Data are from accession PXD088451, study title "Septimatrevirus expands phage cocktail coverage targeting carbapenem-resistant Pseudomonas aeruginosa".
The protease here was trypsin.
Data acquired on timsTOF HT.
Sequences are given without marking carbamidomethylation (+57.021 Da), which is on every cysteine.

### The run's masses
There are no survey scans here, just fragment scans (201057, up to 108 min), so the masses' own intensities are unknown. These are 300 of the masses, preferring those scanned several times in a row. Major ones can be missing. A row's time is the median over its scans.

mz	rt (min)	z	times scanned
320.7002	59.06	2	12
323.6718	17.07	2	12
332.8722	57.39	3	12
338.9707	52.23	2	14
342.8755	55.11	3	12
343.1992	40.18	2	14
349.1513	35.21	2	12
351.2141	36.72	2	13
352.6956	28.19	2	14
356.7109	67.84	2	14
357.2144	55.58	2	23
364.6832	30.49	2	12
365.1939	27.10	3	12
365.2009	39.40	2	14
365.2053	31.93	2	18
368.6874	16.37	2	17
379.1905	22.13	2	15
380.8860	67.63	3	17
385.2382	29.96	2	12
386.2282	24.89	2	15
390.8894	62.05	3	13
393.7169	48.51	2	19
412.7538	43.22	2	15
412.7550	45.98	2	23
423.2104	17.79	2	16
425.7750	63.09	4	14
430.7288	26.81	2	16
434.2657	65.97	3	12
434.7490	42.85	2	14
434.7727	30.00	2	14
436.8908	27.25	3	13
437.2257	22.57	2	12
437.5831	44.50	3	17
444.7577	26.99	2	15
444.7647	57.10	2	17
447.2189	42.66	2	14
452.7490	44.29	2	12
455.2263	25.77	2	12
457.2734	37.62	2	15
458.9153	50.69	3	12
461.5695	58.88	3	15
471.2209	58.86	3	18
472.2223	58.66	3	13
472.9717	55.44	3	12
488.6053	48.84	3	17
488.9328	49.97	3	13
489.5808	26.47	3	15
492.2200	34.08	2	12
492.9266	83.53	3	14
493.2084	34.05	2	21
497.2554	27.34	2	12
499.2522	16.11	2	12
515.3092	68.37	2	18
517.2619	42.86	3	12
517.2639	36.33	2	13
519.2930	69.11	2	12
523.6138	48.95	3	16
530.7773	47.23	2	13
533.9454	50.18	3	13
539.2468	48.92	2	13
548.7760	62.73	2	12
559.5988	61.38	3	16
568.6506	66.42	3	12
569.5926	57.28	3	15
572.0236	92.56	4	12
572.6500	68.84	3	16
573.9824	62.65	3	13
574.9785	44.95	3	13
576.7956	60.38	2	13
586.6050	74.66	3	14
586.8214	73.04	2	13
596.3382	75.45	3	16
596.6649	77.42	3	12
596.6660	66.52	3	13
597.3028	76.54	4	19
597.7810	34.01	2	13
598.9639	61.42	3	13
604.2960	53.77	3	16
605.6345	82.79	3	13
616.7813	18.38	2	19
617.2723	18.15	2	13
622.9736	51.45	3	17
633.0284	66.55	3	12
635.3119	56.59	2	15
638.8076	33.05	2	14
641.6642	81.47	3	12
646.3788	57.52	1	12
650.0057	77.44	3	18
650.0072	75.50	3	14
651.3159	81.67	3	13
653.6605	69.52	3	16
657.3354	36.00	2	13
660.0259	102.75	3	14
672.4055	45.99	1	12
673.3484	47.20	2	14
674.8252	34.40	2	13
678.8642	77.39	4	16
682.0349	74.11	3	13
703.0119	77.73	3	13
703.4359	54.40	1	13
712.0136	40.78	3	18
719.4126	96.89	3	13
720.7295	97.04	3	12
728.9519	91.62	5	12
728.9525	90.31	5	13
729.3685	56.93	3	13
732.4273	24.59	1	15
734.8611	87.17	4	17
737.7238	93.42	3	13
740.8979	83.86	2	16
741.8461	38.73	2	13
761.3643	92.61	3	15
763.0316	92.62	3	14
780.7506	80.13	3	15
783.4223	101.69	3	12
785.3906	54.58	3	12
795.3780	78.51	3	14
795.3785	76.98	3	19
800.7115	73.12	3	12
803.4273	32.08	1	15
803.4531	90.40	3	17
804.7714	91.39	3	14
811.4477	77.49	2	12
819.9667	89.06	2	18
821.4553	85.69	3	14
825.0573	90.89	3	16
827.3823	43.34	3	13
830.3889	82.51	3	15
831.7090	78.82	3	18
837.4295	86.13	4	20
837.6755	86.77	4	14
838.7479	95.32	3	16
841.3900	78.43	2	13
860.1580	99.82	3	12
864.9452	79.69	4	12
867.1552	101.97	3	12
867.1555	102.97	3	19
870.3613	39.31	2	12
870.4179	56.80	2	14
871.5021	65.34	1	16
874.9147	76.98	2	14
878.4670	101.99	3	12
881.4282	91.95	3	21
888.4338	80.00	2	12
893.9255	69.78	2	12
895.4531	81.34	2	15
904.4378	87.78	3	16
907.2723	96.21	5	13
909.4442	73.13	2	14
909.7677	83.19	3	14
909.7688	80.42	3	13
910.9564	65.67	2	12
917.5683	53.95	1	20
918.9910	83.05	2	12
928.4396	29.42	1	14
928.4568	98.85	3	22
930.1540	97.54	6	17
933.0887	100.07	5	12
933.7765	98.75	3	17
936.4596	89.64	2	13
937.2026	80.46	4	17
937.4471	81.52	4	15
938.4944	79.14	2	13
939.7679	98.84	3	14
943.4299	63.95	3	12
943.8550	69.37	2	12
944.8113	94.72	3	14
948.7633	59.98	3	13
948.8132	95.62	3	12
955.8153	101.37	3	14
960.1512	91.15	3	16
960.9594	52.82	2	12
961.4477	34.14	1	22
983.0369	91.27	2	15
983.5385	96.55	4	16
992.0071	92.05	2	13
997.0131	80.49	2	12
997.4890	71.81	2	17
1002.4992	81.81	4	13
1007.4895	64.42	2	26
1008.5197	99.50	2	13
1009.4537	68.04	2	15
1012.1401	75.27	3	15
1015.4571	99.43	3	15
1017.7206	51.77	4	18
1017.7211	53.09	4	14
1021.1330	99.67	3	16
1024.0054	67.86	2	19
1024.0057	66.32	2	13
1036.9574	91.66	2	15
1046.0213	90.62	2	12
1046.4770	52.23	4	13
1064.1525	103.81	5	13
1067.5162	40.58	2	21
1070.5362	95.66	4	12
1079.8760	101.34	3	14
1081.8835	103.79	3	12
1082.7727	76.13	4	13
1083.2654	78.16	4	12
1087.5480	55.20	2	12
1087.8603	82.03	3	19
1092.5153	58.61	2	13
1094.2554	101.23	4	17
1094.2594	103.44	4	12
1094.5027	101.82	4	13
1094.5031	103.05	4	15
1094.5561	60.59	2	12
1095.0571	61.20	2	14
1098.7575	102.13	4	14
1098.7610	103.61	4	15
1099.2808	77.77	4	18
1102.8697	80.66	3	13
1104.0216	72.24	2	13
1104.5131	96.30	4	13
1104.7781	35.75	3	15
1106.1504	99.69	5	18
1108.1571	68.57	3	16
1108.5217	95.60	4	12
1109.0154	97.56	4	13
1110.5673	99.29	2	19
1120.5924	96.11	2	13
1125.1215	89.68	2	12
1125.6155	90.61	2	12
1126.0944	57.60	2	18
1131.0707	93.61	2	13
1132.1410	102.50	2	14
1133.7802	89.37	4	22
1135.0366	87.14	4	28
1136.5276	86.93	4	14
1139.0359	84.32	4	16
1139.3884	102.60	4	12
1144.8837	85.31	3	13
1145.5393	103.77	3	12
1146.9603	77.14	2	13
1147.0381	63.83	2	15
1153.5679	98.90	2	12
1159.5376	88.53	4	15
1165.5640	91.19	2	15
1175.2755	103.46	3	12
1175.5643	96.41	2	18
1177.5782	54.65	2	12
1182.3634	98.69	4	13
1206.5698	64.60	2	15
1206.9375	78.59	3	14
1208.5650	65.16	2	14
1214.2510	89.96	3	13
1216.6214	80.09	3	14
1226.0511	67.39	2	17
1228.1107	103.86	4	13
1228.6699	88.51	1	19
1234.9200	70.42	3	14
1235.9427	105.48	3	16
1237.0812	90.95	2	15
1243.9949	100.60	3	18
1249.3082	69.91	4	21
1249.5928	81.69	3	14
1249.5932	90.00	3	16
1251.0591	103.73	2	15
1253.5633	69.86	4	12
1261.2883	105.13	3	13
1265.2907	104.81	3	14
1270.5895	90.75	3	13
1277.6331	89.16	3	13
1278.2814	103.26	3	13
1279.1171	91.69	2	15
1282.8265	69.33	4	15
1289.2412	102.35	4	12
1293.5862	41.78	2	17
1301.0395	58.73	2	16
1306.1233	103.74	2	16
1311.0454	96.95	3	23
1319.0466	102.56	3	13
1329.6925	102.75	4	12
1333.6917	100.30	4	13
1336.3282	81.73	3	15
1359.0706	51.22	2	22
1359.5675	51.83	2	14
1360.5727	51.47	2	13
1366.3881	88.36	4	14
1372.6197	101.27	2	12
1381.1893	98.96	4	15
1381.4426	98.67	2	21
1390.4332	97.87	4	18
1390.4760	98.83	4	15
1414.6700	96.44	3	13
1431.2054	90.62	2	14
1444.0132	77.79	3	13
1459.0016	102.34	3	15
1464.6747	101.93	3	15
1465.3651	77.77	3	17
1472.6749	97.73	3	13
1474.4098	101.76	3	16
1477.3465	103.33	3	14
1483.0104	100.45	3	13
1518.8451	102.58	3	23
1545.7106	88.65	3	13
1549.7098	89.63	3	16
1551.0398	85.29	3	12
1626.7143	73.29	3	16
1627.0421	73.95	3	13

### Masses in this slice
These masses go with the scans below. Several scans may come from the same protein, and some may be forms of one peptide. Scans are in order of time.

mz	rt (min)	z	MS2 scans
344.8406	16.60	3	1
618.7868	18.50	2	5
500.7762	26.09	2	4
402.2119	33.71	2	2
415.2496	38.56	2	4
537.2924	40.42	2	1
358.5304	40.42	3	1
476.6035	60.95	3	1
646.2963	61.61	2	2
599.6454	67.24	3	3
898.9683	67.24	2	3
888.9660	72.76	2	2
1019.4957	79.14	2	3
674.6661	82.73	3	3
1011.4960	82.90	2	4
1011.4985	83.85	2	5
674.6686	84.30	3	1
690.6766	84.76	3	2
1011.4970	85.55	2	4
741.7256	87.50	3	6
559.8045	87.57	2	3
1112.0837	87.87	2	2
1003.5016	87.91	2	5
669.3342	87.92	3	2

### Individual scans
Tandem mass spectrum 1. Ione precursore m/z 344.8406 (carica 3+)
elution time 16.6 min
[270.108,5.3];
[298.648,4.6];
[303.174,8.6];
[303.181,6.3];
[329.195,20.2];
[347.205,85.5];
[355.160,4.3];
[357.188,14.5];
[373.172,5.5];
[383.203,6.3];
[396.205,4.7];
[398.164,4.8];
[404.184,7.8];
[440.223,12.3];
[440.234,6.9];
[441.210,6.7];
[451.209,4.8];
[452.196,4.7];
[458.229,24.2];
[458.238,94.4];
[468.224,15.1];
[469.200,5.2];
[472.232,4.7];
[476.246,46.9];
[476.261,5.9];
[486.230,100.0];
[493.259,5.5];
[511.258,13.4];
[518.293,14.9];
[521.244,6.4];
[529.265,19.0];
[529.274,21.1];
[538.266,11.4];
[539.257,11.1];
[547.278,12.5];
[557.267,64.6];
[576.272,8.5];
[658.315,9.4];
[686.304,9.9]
Peak identities:
ion	m/z
y3	347.21
y4	476.25
y5	547.28
b3	357.19
b4	486.23
b5	557.27
b6	686.30
y4-H2O	458.24
y5-H2O	529.27
y6-H2O	658.32
y8-H2O^2	472.23
b4-H2O	468.22
b4-NH3	469.20
b5-H2O	539.26
a3	329.20
internal-AETA	373.17
Best hit: AREEAETAR
Confidence in the match: 95%
Not ruled out: none close

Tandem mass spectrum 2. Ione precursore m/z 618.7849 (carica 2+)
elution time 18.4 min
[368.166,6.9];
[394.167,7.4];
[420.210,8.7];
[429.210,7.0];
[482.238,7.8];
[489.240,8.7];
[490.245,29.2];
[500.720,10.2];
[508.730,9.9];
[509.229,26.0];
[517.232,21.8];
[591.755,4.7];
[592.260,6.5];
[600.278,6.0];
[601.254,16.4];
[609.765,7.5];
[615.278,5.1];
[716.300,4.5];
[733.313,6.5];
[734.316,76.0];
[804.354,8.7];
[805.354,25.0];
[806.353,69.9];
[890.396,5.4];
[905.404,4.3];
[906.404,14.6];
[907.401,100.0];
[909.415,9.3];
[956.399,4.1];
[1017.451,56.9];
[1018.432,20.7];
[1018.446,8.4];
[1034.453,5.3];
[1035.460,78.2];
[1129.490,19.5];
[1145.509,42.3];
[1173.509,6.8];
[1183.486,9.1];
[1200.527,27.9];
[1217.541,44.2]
Peak identities: nothing assigned
Best hit: none found

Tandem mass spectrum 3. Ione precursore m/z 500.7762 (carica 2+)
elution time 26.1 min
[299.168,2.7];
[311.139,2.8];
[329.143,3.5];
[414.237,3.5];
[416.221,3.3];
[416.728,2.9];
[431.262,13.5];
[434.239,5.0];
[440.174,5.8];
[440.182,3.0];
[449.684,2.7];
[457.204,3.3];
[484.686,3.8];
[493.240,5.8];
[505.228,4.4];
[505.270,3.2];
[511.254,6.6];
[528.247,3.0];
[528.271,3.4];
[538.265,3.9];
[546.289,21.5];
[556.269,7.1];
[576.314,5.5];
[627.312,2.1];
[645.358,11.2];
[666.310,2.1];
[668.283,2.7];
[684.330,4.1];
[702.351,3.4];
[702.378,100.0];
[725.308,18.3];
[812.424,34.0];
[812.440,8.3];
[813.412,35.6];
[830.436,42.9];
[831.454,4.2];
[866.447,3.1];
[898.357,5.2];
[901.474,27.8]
Peak identities:
ion	m/z
y4	431.26
y5	546.29
y6	645.36
y7	702.38
y8	830.44
y9	901.47
b3	299.17
b7	627.31
y4-NH3	414.24
y8-H2O	812.42
y8-NH3	813.41
internal-GVDG	329.14
Best hit: VAQGVDGVQK
Confidence in the match: 99%
Not ruled out: none close

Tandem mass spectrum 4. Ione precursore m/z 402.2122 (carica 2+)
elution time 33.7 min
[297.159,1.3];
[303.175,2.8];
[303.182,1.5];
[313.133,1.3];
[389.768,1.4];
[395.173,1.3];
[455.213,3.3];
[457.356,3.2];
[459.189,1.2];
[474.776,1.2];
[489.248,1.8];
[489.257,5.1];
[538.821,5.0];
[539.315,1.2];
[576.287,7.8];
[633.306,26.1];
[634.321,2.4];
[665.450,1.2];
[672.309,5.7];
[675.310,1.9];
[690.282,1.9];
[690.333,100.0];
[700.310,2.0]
Peak identities:
ion	m/z
y2	303.18
y3	489.26
y4	576.29
y5	633.31
y6	690.33
y6-H2O	672.31
b4-H2O	297.16
Best hit: LGGSWQR
Confidence in the match: 95%
Not ruled out: none close

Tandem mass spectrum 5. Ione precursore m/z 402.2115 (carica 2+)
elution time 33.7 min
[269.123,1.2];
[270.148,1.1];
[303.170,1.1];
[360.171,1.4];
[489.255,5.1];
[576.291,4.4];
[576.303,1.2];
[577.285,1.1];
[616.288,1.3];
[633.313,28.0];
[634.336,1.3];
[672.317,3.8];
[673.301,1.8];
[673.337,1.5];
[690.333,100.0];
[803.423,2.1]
The same precursor as scan 4 and at about the same time. The peaks in common include scan 4's y3, y4, y5 and y6.
Peak identities:
ion	m/z
y3	489.26
y4	576.29
y5	633.31
y6	690.33
y5-NH3	616.29
y6-H2O	672.32
y6-NH3	673.30
Best hit: LGGSWQR
Confidence in the match: 90%
Not ruled out: none close

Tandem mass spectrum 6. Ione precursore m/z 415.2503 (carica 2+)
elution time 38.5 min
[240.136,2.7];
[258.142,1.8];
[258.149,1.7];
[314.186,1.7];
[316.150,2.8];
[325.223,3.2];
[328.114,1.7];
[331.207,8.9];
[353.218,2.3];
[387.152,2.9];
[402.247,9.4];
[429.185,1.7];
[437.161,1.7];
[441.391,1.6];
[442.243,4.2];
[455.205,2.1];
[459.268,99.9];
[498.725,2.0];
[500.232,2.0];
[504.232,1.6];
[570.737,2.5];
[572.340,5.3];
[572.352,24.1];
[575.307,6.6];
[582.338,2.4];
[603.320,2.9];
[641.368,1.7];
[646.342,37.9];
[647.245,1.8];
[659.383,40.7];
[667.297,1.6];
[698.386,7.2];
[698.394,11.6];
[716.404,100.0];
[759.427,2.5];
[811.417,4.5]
Peak identities:
ion	m/z
y3	331.21
y4	402.25
y5	459.27
y6	572.35
y7	659.38
y8	716.40
b3	258.14
y3-NH3	314.19
y5-NH3	442.24
y7-H2O	641.37
y8-H2O	698.39
b3-H2O	240.14
b4-H2O	353.22
Best hit: LGSIGAGVR
Confidence in the match: 99%
Not ruled out: none close

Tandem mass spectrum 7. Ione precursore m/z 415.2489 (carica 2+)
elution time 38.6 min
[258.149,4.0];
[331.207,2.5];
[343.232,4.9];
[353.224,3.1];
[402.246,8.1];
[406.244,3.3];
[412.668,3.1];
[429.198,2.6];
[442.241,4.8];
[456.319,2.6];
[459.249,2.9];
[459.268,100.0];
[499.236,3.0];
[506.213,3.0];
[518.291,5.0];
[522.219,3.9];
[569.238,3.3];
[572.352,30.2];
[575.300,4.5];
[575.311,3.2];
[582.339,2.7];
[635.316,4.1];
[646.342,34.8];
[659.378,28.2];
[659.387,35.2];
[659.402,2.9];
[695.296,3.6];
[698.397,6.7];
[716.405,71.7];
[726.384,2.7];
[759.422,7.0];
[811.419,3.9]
Same precursor as scan 6 and at about the same time. Recurring here: scan 6's y3, y4, y5, y6, y7 and y8.
Peak identities:
ion	m/z
y3	331.21
y4	402.25
y5	459.27
y6	572.35
y7	659.39
y8	716.41
y5-NH3	442.24
y8-H2O	698.40
parent-H2O^2	406.24
Best hit: LGSIGAGVR
Confidence in the match: 99%
Not ruled out: none close

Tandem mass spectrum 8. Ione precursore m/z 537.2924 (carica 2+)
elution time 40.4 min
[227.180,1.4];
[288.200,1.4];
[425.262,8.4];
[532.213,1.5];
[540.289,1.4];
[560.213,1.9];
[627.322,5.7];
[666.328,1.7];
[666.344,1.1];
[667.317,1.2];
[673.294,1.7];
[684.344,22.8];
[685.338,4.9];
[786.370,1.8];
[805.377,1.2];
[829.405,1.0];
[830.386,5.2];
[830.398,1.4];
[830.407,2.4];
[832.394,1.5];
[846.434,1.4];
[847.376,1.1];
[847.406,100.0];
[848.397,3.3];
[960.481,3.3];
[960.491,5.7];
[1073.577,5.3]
Peak identities:
ion	m/z
y2	288.20
y3	425.26
y4	540.29
y5	627.32
y6	684.34
y7	847.41
y8	960.49
b7	786.37
y6-H2O	666.33
y6-NH3	667.32
y7-NH3	830.39
parent	1073.58
Best hit: LIYGSDHLR
Confidence in the match: 99%
Not ruled out: none close

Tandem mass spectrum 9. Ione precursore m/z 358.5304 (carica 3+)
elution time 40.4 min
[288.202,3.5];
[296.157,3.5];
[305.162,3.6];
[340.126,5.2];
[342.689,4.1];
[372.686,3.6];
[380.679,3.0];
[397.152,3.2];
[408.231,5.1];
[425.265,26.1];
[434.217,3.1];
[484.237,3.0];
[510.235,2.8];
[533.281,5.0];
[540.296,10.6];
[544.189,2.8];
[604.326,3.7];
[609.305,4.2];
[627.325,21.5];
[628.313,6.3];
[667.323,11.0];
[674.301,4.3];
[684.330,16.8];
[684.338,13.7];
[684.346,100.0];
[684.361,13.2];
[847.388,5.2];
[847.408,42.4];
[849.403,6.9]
The same neutral mass as scan 8, in a different charge state and at about the same time. The peaks in common include scan 8's y2, y3, y4, y5, y6 and y7.
Peak identities:
ion	m/z
y2	288.20
y3	425.27
y4	540.30
y5	627.33
y6	684.35
y7	847.41
y5-H2O	609.31
y5-H2O^2	305.16
y6-NH3	667.32
internal-SDH	340.13
internal-GSDH	397.15
Best hit: LIYGSDHLR
Confidence in the match: 99%
Not ruled out: none close

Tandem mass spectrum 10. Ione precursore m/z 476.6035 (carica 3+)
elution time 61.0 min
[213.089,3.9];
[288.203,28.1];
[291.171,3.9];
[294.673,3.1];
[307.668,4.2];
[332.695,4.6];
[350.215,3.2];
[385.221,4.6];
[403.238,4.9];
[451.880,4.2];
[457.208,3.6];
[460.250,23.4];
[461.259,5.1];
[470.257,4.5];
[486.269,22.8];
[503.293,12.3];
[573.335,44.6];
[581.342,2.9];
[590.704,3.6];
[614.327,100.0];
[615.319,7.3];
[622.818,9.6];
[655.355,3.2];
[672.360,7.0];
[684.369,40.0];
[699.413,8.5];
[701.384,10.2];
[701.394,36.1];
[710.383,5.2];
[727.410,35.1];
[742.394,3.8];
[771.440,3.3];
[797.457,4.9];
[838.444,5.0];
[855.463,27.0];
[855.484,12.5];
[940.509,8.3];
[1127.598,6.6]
Peak identities:
ion	m/z
y2	288.20
y4	460.25
y5	573.34
y6	701.39
b4	486.27
b5	614.33
b5^2	307.67
b6	727.41
b7	855.46
y3-H2O	385.22
y6-NH3	684.37
y7-NH3	797.46
y11-NH3^2	655.36
b6-NH3	710.38
b7-NH3	838.44
a6	699.41
internal-LDQL	470.26
Best hit: TRLDQLQLGDIR
Confidence in the match: 99%
Not ruled out: none close

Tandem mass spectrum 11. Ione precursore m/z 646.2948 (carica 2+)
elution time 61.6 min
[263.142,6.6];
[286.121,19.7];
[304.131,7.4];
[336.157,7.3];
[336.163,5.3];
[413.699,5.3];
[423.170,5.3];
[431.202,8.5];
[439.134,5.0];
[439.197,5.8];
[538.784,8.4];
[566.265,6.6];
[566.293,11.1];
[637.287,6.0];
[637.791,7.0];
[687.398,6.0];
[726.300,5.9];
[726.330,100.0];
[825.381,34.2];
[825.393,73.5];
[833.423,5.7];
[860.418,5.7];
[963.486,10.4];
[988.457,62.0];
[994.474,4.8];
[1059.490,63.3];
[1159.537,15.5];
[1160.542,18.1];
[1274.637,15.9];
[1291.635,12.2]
Peak identities:
ion	m/z
y4	566.29
y5	726.33
y6	825.39
y7	988.46
y8	1059.49
y9	1160.54
b3	304.13
b5	566.27
b6	726.30
b3-H2O	286.12
parent-H2O^2	637.29
internal-TAY	336.16
internal-YVC	423.17
parent-H2O^2 M+1	637.79
Best hit: MTAYVCDYLR
Confidence in the match: 99%
Not ruled out: none close

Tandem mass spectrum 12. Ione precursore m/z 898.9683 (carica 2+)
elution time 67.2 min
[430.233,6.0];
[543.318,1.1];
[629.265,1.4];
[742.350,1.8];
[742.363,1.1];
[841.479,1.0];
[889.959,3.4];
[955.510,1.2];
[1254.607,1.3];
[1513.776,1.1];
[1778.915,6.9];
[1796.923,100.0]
Peak identities:
ion	m/z
y4	430.23
y5	543.32
y8	841.48
b6	629.27
b7	742.35
b12	1254.61
parent-H2O^2	889.96
parent	1796.92
Best hit: EFASGHIVDALNIPADK
Confidence in the match: 90%
Not ruled out: none close

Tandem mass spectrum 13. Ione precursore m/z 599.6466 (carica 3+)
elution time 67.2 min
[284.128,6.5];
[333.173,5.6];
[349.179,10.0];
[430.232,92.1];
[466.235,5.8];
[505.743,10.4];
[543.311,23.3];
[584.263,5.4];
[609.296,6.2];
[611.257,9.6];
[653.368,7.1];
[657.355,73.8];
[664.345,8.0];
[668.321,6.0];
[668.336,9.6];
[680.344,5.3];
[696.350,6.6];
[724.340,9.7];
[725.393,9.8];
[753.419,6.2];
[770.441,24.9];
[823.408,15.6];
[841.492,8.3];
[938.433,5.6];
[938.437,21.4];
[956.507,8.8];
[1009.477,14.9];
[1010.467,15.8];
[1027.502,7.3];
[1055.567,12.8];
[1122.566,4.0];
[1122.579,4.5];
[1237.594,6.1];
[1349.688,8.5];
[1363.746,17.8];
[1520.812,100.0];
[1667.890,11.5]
Same neutral mass as scan 12, in a different charge state and at about the same time. The peaks in common include that scan's y4, y5 and y8.
Peak identities:
ion	m/z
y3	333.17
y4	430.23
y5	543.31
y6	657.36
y7	770.44
y8	841.49
y9	956.51
y10	1055.57
y12^2	653.37
y14^2	725.39
y15	1520.81
y16	1667.89
b10	1027.50
y7-NH3	753.42
b6-H2O	611.26
b7-H2O	724.34
b8-H2O	823.41
b9-H2O	938.44
b10-H2O	1009.48
b11-H2O	1122.57
b12-NH3	1237.59
b13-H2O	1349.69
Best hit: EFASGHIVDALNIPADK
Confidence in the match: 99%
Not ruled out: none close

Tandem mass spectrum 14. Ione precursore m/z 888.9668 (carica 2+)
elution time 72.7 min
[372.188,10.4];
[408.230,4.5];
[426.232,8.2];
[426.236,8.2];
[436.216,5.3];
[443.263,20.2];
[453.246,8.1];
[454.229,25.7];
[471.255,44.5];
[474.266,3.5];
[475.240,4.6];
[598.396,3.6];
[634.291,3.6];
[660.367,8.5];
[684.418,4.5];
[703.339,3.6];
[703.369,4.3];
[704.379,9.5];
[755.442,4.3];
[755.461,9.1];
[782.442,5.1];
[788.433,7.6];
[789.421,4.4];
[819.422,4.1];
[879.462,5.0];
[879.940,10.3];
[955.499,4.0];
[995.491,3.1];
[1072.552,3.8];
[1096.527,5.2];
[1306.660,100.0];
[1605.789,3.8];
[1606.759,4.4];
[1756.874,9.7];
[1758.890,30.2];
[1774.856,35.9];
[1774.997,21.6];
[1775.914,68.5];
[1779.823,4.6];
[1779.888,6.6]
Peak identities:
ion	m/z
y4	474.27
y6	660.37
y10	1096.53
y12	1306.66
y13^2	703.37
b4	372.19
b5	471.26
b8	782.44
b5-H2O	453.25
b5-NH3	454.23
b9-H2O	879.46
a5	443.26
Best hit: GSLNVPLTDGYSVAIDR
Confidence in the match: 90%
Not ruled out: none close

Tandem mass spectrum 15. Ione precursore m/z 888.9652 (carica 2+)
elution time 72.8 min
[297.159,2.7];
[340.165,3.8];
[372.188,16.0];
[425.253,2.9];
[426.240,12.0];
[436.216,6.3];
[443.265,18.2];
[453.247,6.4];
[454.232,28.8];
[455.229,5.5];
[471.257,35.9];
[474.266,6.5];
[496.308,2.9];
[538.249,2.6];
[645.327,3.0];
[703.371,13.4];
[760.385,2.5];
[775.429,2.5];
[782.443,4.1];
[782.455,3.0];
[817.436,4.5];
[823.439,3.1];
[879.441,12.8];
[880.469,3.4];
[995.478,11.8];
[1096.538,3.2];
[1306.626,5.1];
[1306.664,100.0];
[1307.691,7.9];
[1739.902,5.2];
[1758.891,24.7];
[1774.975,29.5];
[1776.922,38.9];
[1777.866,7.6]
Same precursor as scan 14 and at about the same time. Shared peaks include scan 14's b4, b5, b8, y4, y10, y12 and y13^2.
Peak identities:
ion	m/z
y4	474.27
y7	823.44
y9	995.48
y10	1096.54
y12	1306.66
y13^2	703.37
y14^2	760.39
b4	372.19
b5	471.26
b8	782.44
y12-NH3^2	645.33
b5-H2O	453.25
b5-NH3	454.23
a5	443.27
parent	1776.92
Best hit: GSLNVPLTDGYSVAIDR
Confidence in the match: 99%
Not ruled out: none close

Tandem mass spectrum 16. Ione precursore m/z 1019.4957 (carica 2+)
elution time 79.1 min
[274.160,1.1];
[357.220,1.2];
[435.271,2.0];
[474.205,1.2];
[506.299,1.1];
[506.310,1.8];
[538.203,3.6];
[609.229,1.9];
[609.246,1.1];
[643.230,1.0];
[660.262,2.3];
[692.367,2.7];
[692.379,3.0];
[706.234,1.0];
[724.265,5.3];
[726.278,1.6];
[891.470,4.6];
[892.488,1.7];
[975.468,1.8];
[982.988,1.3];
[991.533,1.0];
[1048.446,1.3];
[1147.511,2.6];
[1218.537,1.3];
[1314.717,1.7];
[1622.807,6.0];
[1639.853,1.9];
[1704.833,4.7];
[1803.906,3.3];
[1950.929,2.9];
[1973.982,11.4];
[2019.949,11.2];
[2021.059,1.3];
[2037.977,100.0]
Peak identities:
ion	m/z
y3	435.27
y4	506.31
y6	692.37
y8	891.47
y12	1314.72
y16	1704.83
y17	1803.91
b5	538.20
b6	609.23
b7	724.27
b10	1048.45
b11	1147.51
b12	1218.54
b5-CH4SO	474.21
b7-CH4SO	660.26
parent	2037.98
Best hit: M[Oxidation]SVGM[Oxidation]ADPNLVAQGEALFR
Confidence in the match: 99%
Not ruled out: none close

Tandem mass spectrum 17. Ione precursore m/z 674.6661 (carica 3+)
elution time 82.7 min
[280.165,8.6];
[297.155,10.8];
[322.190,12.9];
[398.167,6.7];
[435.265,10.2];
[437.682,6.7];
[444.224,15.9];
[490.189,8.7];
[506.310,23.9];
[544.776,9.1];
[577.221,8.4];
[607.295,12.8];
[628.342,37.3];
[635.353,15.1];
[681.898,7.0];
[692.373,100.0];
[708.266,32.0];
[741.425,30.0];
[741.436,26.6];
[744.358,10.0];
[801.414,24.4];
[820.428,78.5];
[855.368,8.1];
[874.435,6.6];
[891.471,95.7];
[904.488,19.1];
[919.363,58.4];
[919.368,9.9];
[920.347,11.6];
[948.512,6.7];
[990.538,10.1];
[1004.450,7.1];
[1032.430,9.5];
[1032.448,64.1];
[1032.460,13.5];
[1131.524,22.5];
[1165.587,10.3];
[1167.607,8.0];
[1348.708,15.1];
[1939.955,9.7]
Compared with scan 16, this peptide measures about 16.00 Da lighter. Recurring here: scan 16's y3, y4, y6 and y8. Shifted by that mass: scan 16's b7 to 708.27, b10 to 1032.45, b11 to 1131.52.
Peak identities:
ion	m/z
y2	322.19
y3	435.27
y4	506.31
y5	635.35
y6	692.37
y7	820.43
y8	891.47
y9	990.54
b7	708.27
b9	919.36
b10	1032.45
b11	1131.52
y8-NH3	874.44
b9-CH4SO	855.37
a10	1004.45
internal-ADPN	398.17
Best hit: MSVGM[Oxidation]ADPNLVAQGEALFR
Confidence in the match: 65%
Not ruled out: M[Oxidation]SVGMADPNLVAQGEALFR (35%)

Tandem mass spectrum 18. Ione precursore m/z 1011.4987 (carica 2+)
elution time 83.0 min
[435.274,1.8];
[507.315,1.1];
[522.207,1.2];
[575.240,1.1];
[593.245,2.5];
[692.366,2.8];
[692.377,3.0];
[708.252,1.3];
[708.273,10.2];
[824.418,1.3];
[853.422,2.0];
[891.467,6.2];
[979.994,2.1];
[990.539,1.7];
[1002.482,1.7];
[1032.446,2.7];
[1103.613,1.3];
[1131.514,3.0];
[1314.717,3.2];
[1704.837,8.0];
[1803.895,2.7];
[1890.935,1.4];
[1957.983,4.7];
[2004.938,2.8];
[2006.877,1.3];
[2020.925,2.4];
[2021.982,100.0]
Against scan 16, the neutral mass is about 15.99 Da lighter. The peaks in common include scan 16's y3, y6, y8, y12, y16 and y17. Moved by the same mass: scan 16's b5 to 522.21, b6 to 593.25, b7 to 708.27, b10 to 1032.45, b11 to 1131.51.
Peak identities:
ion	m/z
y3	435.27
y6	692.38
y8	891.47
y9	990.54
y10	1103.61
y12	1314.72
y15^2	824.42
y16	1704.84
y17	1803.90
y18	1890.94
b5	522.21
b6	593.25
b7	708.27
b10	1032.45
b11	1131.51
b6-H2O	575.24
parent-H2O^2	1002.48
parent	2021.98
Best hit: MSVGM[Oxidation]ADPNLVAQGEALFR
Confidence in the match: 99%
Not ruled out: none close

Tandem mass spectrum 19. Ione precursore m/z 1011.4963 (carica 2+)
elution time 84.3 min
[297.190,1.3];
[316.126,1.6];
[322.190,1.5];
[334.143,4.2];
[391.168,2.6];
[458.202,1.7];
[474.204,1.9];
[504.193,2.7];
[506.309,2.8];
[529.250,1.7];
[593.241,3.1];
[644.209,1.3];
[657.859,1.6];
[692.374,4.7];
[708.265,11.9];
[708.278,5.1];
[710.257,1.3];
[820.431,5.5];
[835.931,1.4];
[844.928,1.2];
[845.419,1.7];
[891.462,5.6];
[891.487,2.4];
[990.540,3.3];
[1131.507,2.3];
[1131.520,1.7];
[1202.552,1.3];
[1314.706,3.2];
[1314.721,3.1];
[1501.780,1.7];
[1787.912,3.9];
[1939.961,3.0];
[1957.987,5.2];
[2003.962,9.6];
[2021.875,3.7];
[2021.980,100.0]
Same precursor as scan 18. A modification may sit on another residue here, which would move the fragments between the two sites. Recurring here: scan 18's b6, b7, b11, y6, y8, y9 and y12.
Peak identities:
ion	m/z
y2	322.19
y4	506.31
y6	692.37
y7	820.43
y8	891.46
y9	990.54
y12	1314.72
y12^2	657.86
y16^2	844.93
y17	1787.91
b3	334.14
b4	391.17
b6	593.24
b7	708.27
b11	1131.52
b12	1202.55
y16-H2O^2	835.93
b5-H2O	504.19
parent	2021.98
Best hit: M[Oxidation]SVGMADPNLVAQGEALFR
Confidence in the match: 99%
Not ruled out: none close

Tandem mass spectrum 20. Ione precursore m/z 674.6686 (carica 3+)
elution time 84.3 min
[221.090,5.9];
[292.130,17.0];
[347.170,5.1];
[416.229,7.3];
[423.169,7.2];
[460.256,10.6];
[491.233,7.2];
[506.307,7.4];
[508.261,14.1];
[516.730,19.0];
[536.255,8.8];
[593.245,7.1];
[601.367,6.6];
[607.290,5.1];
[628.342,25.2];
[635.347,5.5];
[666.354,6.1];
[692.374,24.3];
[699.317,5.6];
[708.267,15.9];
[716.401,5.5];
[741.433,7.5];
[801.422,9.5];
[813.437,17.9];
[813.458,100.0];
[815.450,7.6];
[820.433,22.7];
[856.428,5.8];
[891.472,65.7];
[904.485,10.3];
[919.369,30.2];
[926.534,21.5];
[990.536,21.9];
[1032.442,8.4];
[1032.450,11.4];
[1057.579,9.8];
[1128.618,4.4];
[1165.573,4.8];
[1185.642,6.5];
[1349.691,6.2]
Same neutral mass as scan 18, in a different charge state. A modification may sit on another residue here, which would move the fragments between the two sites. The peaks in common include scan 18's b6, b7, b10, y6, y8 and y9.
Peak identities:
ion	m/z
y4	506.31
y5	635.35
y6	692.37
y7	820.43
y8	891.47
y9	990.54
b6	593.25
b7	708.27
b9	919.37
b10	1032.45
Best hit: M[Oxidation]SVGMADPNLVAQGEALFR
Confidence in the match: 55%
Not ruled out: MSVGM[Oxidation]ADPNLVAQGEALFR (45%)

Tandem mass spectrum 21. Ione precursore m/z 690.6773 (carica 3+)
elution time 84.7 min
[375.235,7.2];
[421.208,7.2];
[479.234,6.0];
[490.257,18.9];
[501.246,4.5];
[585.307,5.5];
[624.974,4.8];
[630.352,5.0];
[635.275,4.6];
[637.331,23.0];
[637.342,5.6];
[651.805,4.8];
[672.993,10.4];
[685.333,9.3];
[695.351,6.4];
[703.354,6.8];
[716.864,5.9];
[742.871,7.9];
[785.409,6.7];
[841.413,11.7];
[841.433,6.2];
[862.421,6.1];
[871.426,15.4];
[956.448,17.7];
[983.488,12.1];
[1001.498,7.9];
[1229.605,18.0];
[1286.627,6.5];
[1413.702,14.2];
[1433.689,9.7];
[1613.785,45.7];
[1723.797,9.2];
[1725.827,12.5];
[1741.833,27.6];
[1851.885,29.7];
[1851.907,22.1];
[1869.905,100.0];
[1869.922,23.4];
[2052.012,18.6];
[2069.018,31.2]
Peak identities:
ion	m/z
y3	375.24
y4	490.26
y5	637.33
y7	841.41
y7^2	421.21
y8	956.45
y12	1413.70
y13^2	742.87
y14	1613.79
y15	1741.83
y15^2	871.43
y16	1869.91
b9	1001.50
b9^2	501.25
b11	1229.61
b12	1286.63
b13	1433.69
y15-H2O^2	862.42
y16-H2O	1851.89
b9-H2O	983.49
Best hit: SIQQEADKTLDGFFDLSR
Confidence in the match: 99%
Not ruled out: none close

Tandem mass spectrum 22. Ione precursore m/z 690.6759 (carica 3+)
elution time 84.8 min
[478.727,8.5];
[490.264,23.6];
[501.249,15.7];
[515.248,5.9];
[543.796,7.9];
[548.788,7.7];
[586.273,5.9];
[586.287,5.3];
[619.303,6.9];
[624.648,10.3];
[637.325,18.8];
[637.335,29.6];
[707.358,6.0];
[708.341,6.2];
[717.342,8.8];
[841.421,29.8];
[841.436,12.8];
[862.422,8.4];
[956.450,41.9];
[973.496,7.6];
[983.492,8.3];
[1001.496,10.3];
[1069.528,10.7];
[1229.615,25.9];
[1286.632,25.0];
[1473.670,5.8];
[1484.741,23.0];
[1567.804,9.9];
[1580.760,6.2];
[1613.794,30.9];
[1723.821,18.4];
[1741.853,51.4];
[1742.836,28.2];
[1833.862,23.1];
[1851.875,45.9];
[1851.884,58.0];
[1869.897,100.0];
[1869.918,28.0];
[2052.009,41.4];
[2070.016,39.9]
The same precursor as scan 21 and at about the same time. Recurring here: that scan's b12, y4, y5, y7, y8, y14, y15 and y16.
Peak identities:
ion	m/z
y4	490.26
y5	637.34
y7	841.42
y8	956.45
y8^2	478.73
y9	1069.53
y12^2	707.36
y13	1484.74
y14	1613.79
y15	1741.85
y16	1869.90
b5	586.29
b9	1001.50
b9^2	501.25
b11	1229.62
b12	1286.63
b13^2	717.34
b14	1580.76
y15-H2O	1723.82
y15-H2O^2	862.42
y16-H2O	1851.88
b9-H2O	983.49
b10-H2O^2	548.79
b13-H2O^2	708.34
a9	973.50
parent	2070.02
Best hit: SIQQEADKTLDGFFDLSR
Confidence in the match: 99%
Not ruled out: none close

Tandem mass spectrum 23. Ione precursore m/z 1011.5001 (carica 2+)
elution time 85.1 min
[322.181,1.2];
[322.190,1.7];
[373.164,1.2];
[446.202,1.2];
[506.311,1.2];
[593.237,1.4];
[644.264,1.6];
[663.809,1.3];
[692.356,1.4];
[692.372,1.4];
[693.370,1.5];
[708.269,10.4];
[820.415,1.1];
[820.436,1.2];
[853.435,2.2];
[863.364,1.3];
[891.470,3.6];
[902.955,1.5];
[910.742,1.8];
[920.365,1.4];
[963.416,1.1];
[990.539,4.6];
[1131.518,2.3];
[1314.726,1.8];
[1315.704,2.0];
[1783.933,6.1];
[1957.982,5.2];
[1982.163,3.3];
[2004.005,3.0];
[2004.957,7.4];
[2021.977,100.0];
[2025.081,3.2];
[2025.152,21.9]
Peak identities:
ion	m/z
y2	322.19
y4	506.31
y6	692.37
y7	820.44
y8	891.47
y9	990.54
y12	1314.73
b6	593.24
b7	708.27
b11	1131.52
parent	2021.98
Best hit: M[Oxidation]SVGMADPNLVAQGEALFR
Confidence in the match: 50%
Not ruled out: MSVGM[Oxidation]ADPNLVAQGEALFR (40%)

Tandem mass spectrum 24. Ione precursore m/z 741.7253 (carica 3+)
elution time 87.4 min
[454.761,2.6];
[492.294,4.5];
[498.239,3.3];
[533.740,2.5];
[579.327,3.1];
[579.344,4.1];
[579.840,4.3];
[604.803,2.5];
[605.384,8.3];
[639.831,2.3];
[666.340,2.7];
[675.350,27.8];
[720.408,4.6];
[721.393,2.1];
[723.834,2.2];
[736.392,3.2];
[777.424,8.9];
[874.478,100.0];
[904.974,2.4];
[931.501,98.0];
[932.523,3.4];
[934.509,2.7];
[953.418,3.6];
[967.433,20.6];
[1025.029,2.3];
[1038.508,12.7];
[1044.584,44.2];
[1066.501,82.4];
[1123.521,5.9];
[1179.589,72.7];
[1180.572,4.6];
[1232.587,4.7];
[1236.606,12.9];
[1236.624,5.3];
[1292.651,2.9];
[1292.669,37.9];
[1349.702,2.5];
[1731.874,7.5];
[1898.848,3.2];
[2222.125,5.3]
Peak identities:
ion	m/z
y4	492.29
y5	605.38
y6	720.41
y7	777.42
y8	874.48
y9	931.50
y10	1044.58
y11^2	579.34
y17^2	904.97
b6	666.34
b9	967.43
b10	1066.50
b11	1179.59
b12	1292.67
b13	1349.70
b13^2	675.35
b17	1731.87
b20^2	1025.03
a10	1038.51
Best hit: IAVMHNADDVILGPGDLGFLR
Confidence in the match: 99%
Not ruled out: none close

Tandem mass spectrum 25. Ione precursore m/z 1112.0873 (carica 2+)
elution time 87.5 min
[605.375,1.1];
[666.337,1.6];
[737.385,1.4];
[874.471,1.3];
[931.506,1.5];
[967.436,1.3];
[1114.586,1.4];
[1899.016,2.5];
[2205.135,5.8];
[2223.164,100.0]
Same neutral mass as scan 24, in a different charge state and at about the same time. The peaks in common include that scan's b6, b9, y5, y8 and y9.
Peak identities:
ion	m/z
y5	605.38
y8	874.47
y9	931.51
b6	666.34
b7	737.39
b9	967.44
parent	2223.16
Best hit: IAVMHNADDVILGPGDLGFLR
Confidence in the match: 90%
Not ruled out: none close

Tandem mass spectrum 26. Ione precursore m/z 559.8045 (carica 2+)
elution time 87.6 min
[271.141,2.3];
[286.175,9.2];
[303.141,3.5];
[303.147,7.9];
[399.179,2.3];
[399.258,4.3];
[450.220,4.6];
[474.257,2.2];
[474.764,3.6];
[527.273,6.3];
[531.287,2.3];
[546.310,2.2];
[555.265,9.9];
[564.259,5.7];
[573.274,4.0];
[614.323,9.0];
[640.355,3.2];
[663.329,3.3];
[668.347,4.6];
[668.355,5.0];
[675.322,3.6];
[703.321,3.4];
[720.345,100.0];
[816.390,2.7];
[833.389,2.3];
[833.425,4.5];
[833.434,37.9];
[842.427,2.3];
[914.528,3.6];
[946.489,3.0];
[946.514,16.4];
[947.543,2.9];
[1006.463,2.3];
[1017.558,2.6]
Peak identities:
ion	m/z
y2	303.15
y3	450.22
y4	564.26
y5	663.33
y6	720.35
y7	833.43
y8	946.51
y9	1017.56
b3	286.18
b4	399.26
y6-NH3	703.32
y7-NH3	816.39
internal-GVN	271.14
internal-NFH	399.18
Best hit: TALLGVNFHF
Confidence in the match: 99%
Not ruled out: none close

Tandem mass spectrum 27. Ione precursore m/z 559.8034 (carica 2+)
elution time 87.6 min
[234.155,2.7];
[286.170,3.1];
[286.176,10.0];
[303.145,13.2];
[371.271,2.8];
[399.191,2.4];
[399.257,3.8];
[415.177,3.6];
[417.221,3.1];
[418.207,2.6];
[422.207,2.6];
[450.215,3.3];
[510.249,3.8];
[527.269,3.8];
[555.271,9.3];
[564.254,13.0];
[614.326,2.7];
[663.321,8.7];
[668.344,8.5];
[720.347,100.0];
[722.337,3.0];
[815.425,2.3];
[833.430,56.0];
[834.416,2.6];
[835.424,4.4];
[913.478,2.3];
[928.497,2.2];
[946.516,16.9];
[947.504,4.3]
Same precursor as scan 26 and at about the same time. Recurring here: that scan's b4, y2, y3, y4, y5, y6, y7 and y8.
Peak identities:
ion	m/z
y2	303.15
y3	450.22
y4	564.25
y5	663.32
y6	720.35
y7	833.43
y7^2	417.22
y8	946.52
b3	286.18
b4	399.26
internal-GVNF	418.21
Best hit: TALLGVNFHF
Confidence in the match: 99%
Not ruled out: none close

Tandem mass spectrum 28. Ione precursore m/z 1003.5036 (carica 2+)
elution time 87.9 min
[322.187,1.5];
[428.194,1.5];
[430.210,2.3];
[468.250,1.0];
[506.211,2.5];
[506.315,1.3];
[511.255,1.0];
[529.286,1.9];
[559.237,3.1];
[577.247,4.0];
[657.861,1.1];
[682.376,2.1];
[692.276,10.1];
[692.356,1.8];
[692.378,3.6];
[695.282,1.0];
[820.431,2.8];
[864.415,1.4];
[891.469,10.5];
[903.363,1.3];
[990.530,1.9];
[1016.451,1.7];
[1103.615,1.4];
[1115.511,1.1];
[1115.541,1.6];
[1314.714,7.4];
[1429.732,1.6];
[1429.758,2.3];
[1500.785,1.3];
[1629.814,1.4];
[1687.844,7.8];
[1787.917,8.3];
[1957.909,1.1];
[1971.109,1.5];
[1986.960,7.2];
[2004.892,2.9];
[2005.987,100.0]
Compared with scan 19, this peptide measures about 15.99 Da lighter. The peaks in common include that scan's y4, y6, y7, y8, y9, y12, y12^2 and y17. Shifted by that mass: that scan's b6 to 577.25, b7 to 692.28, b11 to 1115.51.
Peak identities:
ion	m/z
y2	322.19
y4	506.32
y6	692.38
y7	820.43
y8	891.47
y9	990.53
y10	1103.62
y12	1314.71
y12^2	657.86
y13	1429.73
y14	1500.79
y17	1787.92
b5	506.21
b6	577.25
b7	692.28
b9	903.36
b10	1016.45
b11	1115.51
b6-H2O	559.24
parent	2005.99
Best hit: MSVGMADPNLVAQGEALFR
Confidence in the match: 99%
Not ruled out: none close

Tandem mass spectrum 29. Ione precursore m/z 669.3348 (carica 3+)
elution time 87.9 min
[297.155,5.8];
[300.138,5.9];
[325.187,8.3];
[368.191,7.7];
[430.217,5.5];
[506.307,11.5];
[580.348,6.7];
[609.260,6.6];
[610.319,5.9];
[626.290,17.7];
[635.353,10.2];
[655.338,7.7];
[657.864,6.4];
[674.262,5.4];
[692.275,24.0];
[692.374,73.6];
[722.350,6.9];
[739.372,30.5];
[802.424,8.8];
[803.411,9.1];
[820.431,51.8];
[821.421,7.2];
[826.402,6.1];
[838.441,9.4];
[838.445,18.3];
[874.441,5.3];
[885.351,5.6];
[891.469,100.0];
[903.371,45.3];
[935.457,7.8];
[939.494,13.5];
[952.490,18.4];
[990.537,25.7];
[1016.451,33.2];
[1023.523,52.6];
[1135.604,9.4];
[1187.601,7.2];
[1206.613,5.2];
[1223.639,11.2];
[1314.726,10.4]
Same neutral mass as scan 28, in a different charge state and at about the same time. Recurring here: scan 28's b10, y4, y6, y7, y8, y9, y12 and y12^2.
Peak identities:
ion	m/z
y4	506.31
y5	635.35
y6	692.37
y7	820.43
y8	891.47
y9	990.54
y12	1314.73
y12^2	657.86
b7	692.28
b9	903.37
b10	1016.45
y7-H2O	802.42
y7-NH3	803.41
y8-NH3	874.44
b3-H2O	300.14
b7-H2O	674.26
b9-H2O	885.35
internal-PNL	325.19
Best hit: MSVGMADPNLVAQGEALFR
Confidence in the match: 90%
Not ruled out: none close

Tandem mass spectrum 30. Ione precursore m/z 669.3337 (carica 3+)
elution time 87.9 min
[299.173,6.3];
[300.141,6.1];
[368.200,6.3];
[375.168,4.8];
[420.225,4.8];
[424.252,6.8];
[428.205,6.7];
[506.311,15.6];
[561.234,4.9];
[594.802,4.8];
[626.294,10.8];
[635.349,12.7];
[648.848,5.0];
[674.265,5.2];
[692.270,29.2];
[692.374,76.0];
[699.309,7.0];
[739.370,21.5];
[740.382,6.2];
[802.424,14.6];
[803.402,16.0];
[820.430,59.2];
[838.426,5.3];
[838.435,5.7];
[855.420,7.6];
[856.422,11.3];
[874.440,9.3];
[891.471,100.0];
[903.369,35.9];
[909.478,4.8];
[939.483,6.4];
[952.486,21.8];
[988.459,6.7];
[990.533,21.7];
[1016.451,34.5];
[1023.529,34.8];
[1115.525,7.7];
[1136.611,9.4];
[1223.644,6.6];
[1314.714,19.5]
The same precursor as scan 29 and at about the same time. The peaks in common include that scan's b10, y4, y5, y6, y7, y8, y9 and y12.
Peak identities:
ion	m/z
y4	506.31
y5	635.35
y6	692.37
y7	820.43
y8	891.47
y9	990.53
y12	1314.71
b4	375.17
b7	692.27
b9	903.37
b10	1016.45
b11	1115.53
y7-H2O	802.42
y7-NH3	803.40
y8-NH3	874.44
y12-H2O^2	648.85
b3-H2O	300.14
b7-H2O	674.27
a10	988.46
internal-VAQ	299.17
internal-PNLV	424.25
Best hit: MSVGMADPNLVAQGEALFR
Confidence in the match: 99%
Not ruled out: none close

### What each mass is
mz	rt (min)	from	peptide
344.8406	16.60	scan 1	AREEAETAR
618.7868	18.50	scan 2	no label
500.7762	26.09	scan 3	VAQGVDGVQK
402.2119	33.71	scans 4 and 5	LGGSWQR
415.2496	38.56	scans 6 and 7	LGSIGAGVR
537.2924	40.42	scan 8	LIYGSDHLR
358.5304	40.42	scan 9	LIYGSDHLR
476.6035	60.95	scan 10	TRLDQLQLGDIR
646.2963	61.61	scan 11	MTAYVCDYLR
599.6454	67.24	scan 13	EFASGHIVDALNIPADK
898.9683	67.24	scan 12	EFASGHIVDALNIPADK
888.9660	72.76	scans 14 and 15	GSLNVPLTDGYSVAIDR
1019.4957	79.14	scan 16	M[Oxidation]SVGM[Oxidation]ADPNLVAQGEALFR
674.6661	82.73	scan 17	MSVGM[Oxidation]ADPNLVAQGEALFR (site uncertain)
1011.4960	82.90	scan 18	MSVGM[Oxidation]ADPNLVAQGEALFR
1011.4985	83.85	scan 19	M[Oxidation]SVGMADPNLVAQGEALFR
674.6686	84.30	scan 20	M[Oxidation]SVGMADPNLVAQGEALFR (site uncertain)
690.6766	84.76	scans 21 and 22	SIQQEADKTLDGFFDLSR
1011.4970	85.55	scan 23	M[Oxidation]SVGMADPNLVAQGEALFR (site uncertain)
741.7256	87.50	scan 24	IAVMHNADDVILGPGDLGFLR
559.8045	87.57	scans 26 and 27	TALLGVNFHF
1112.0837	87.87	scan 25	IAVMHNADDVILGPGDLGFLR
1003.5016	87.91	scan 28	MSVGMADPNLVAQGEALFR
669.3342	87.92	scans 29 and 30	MSVGMADPNLVAQGEALFR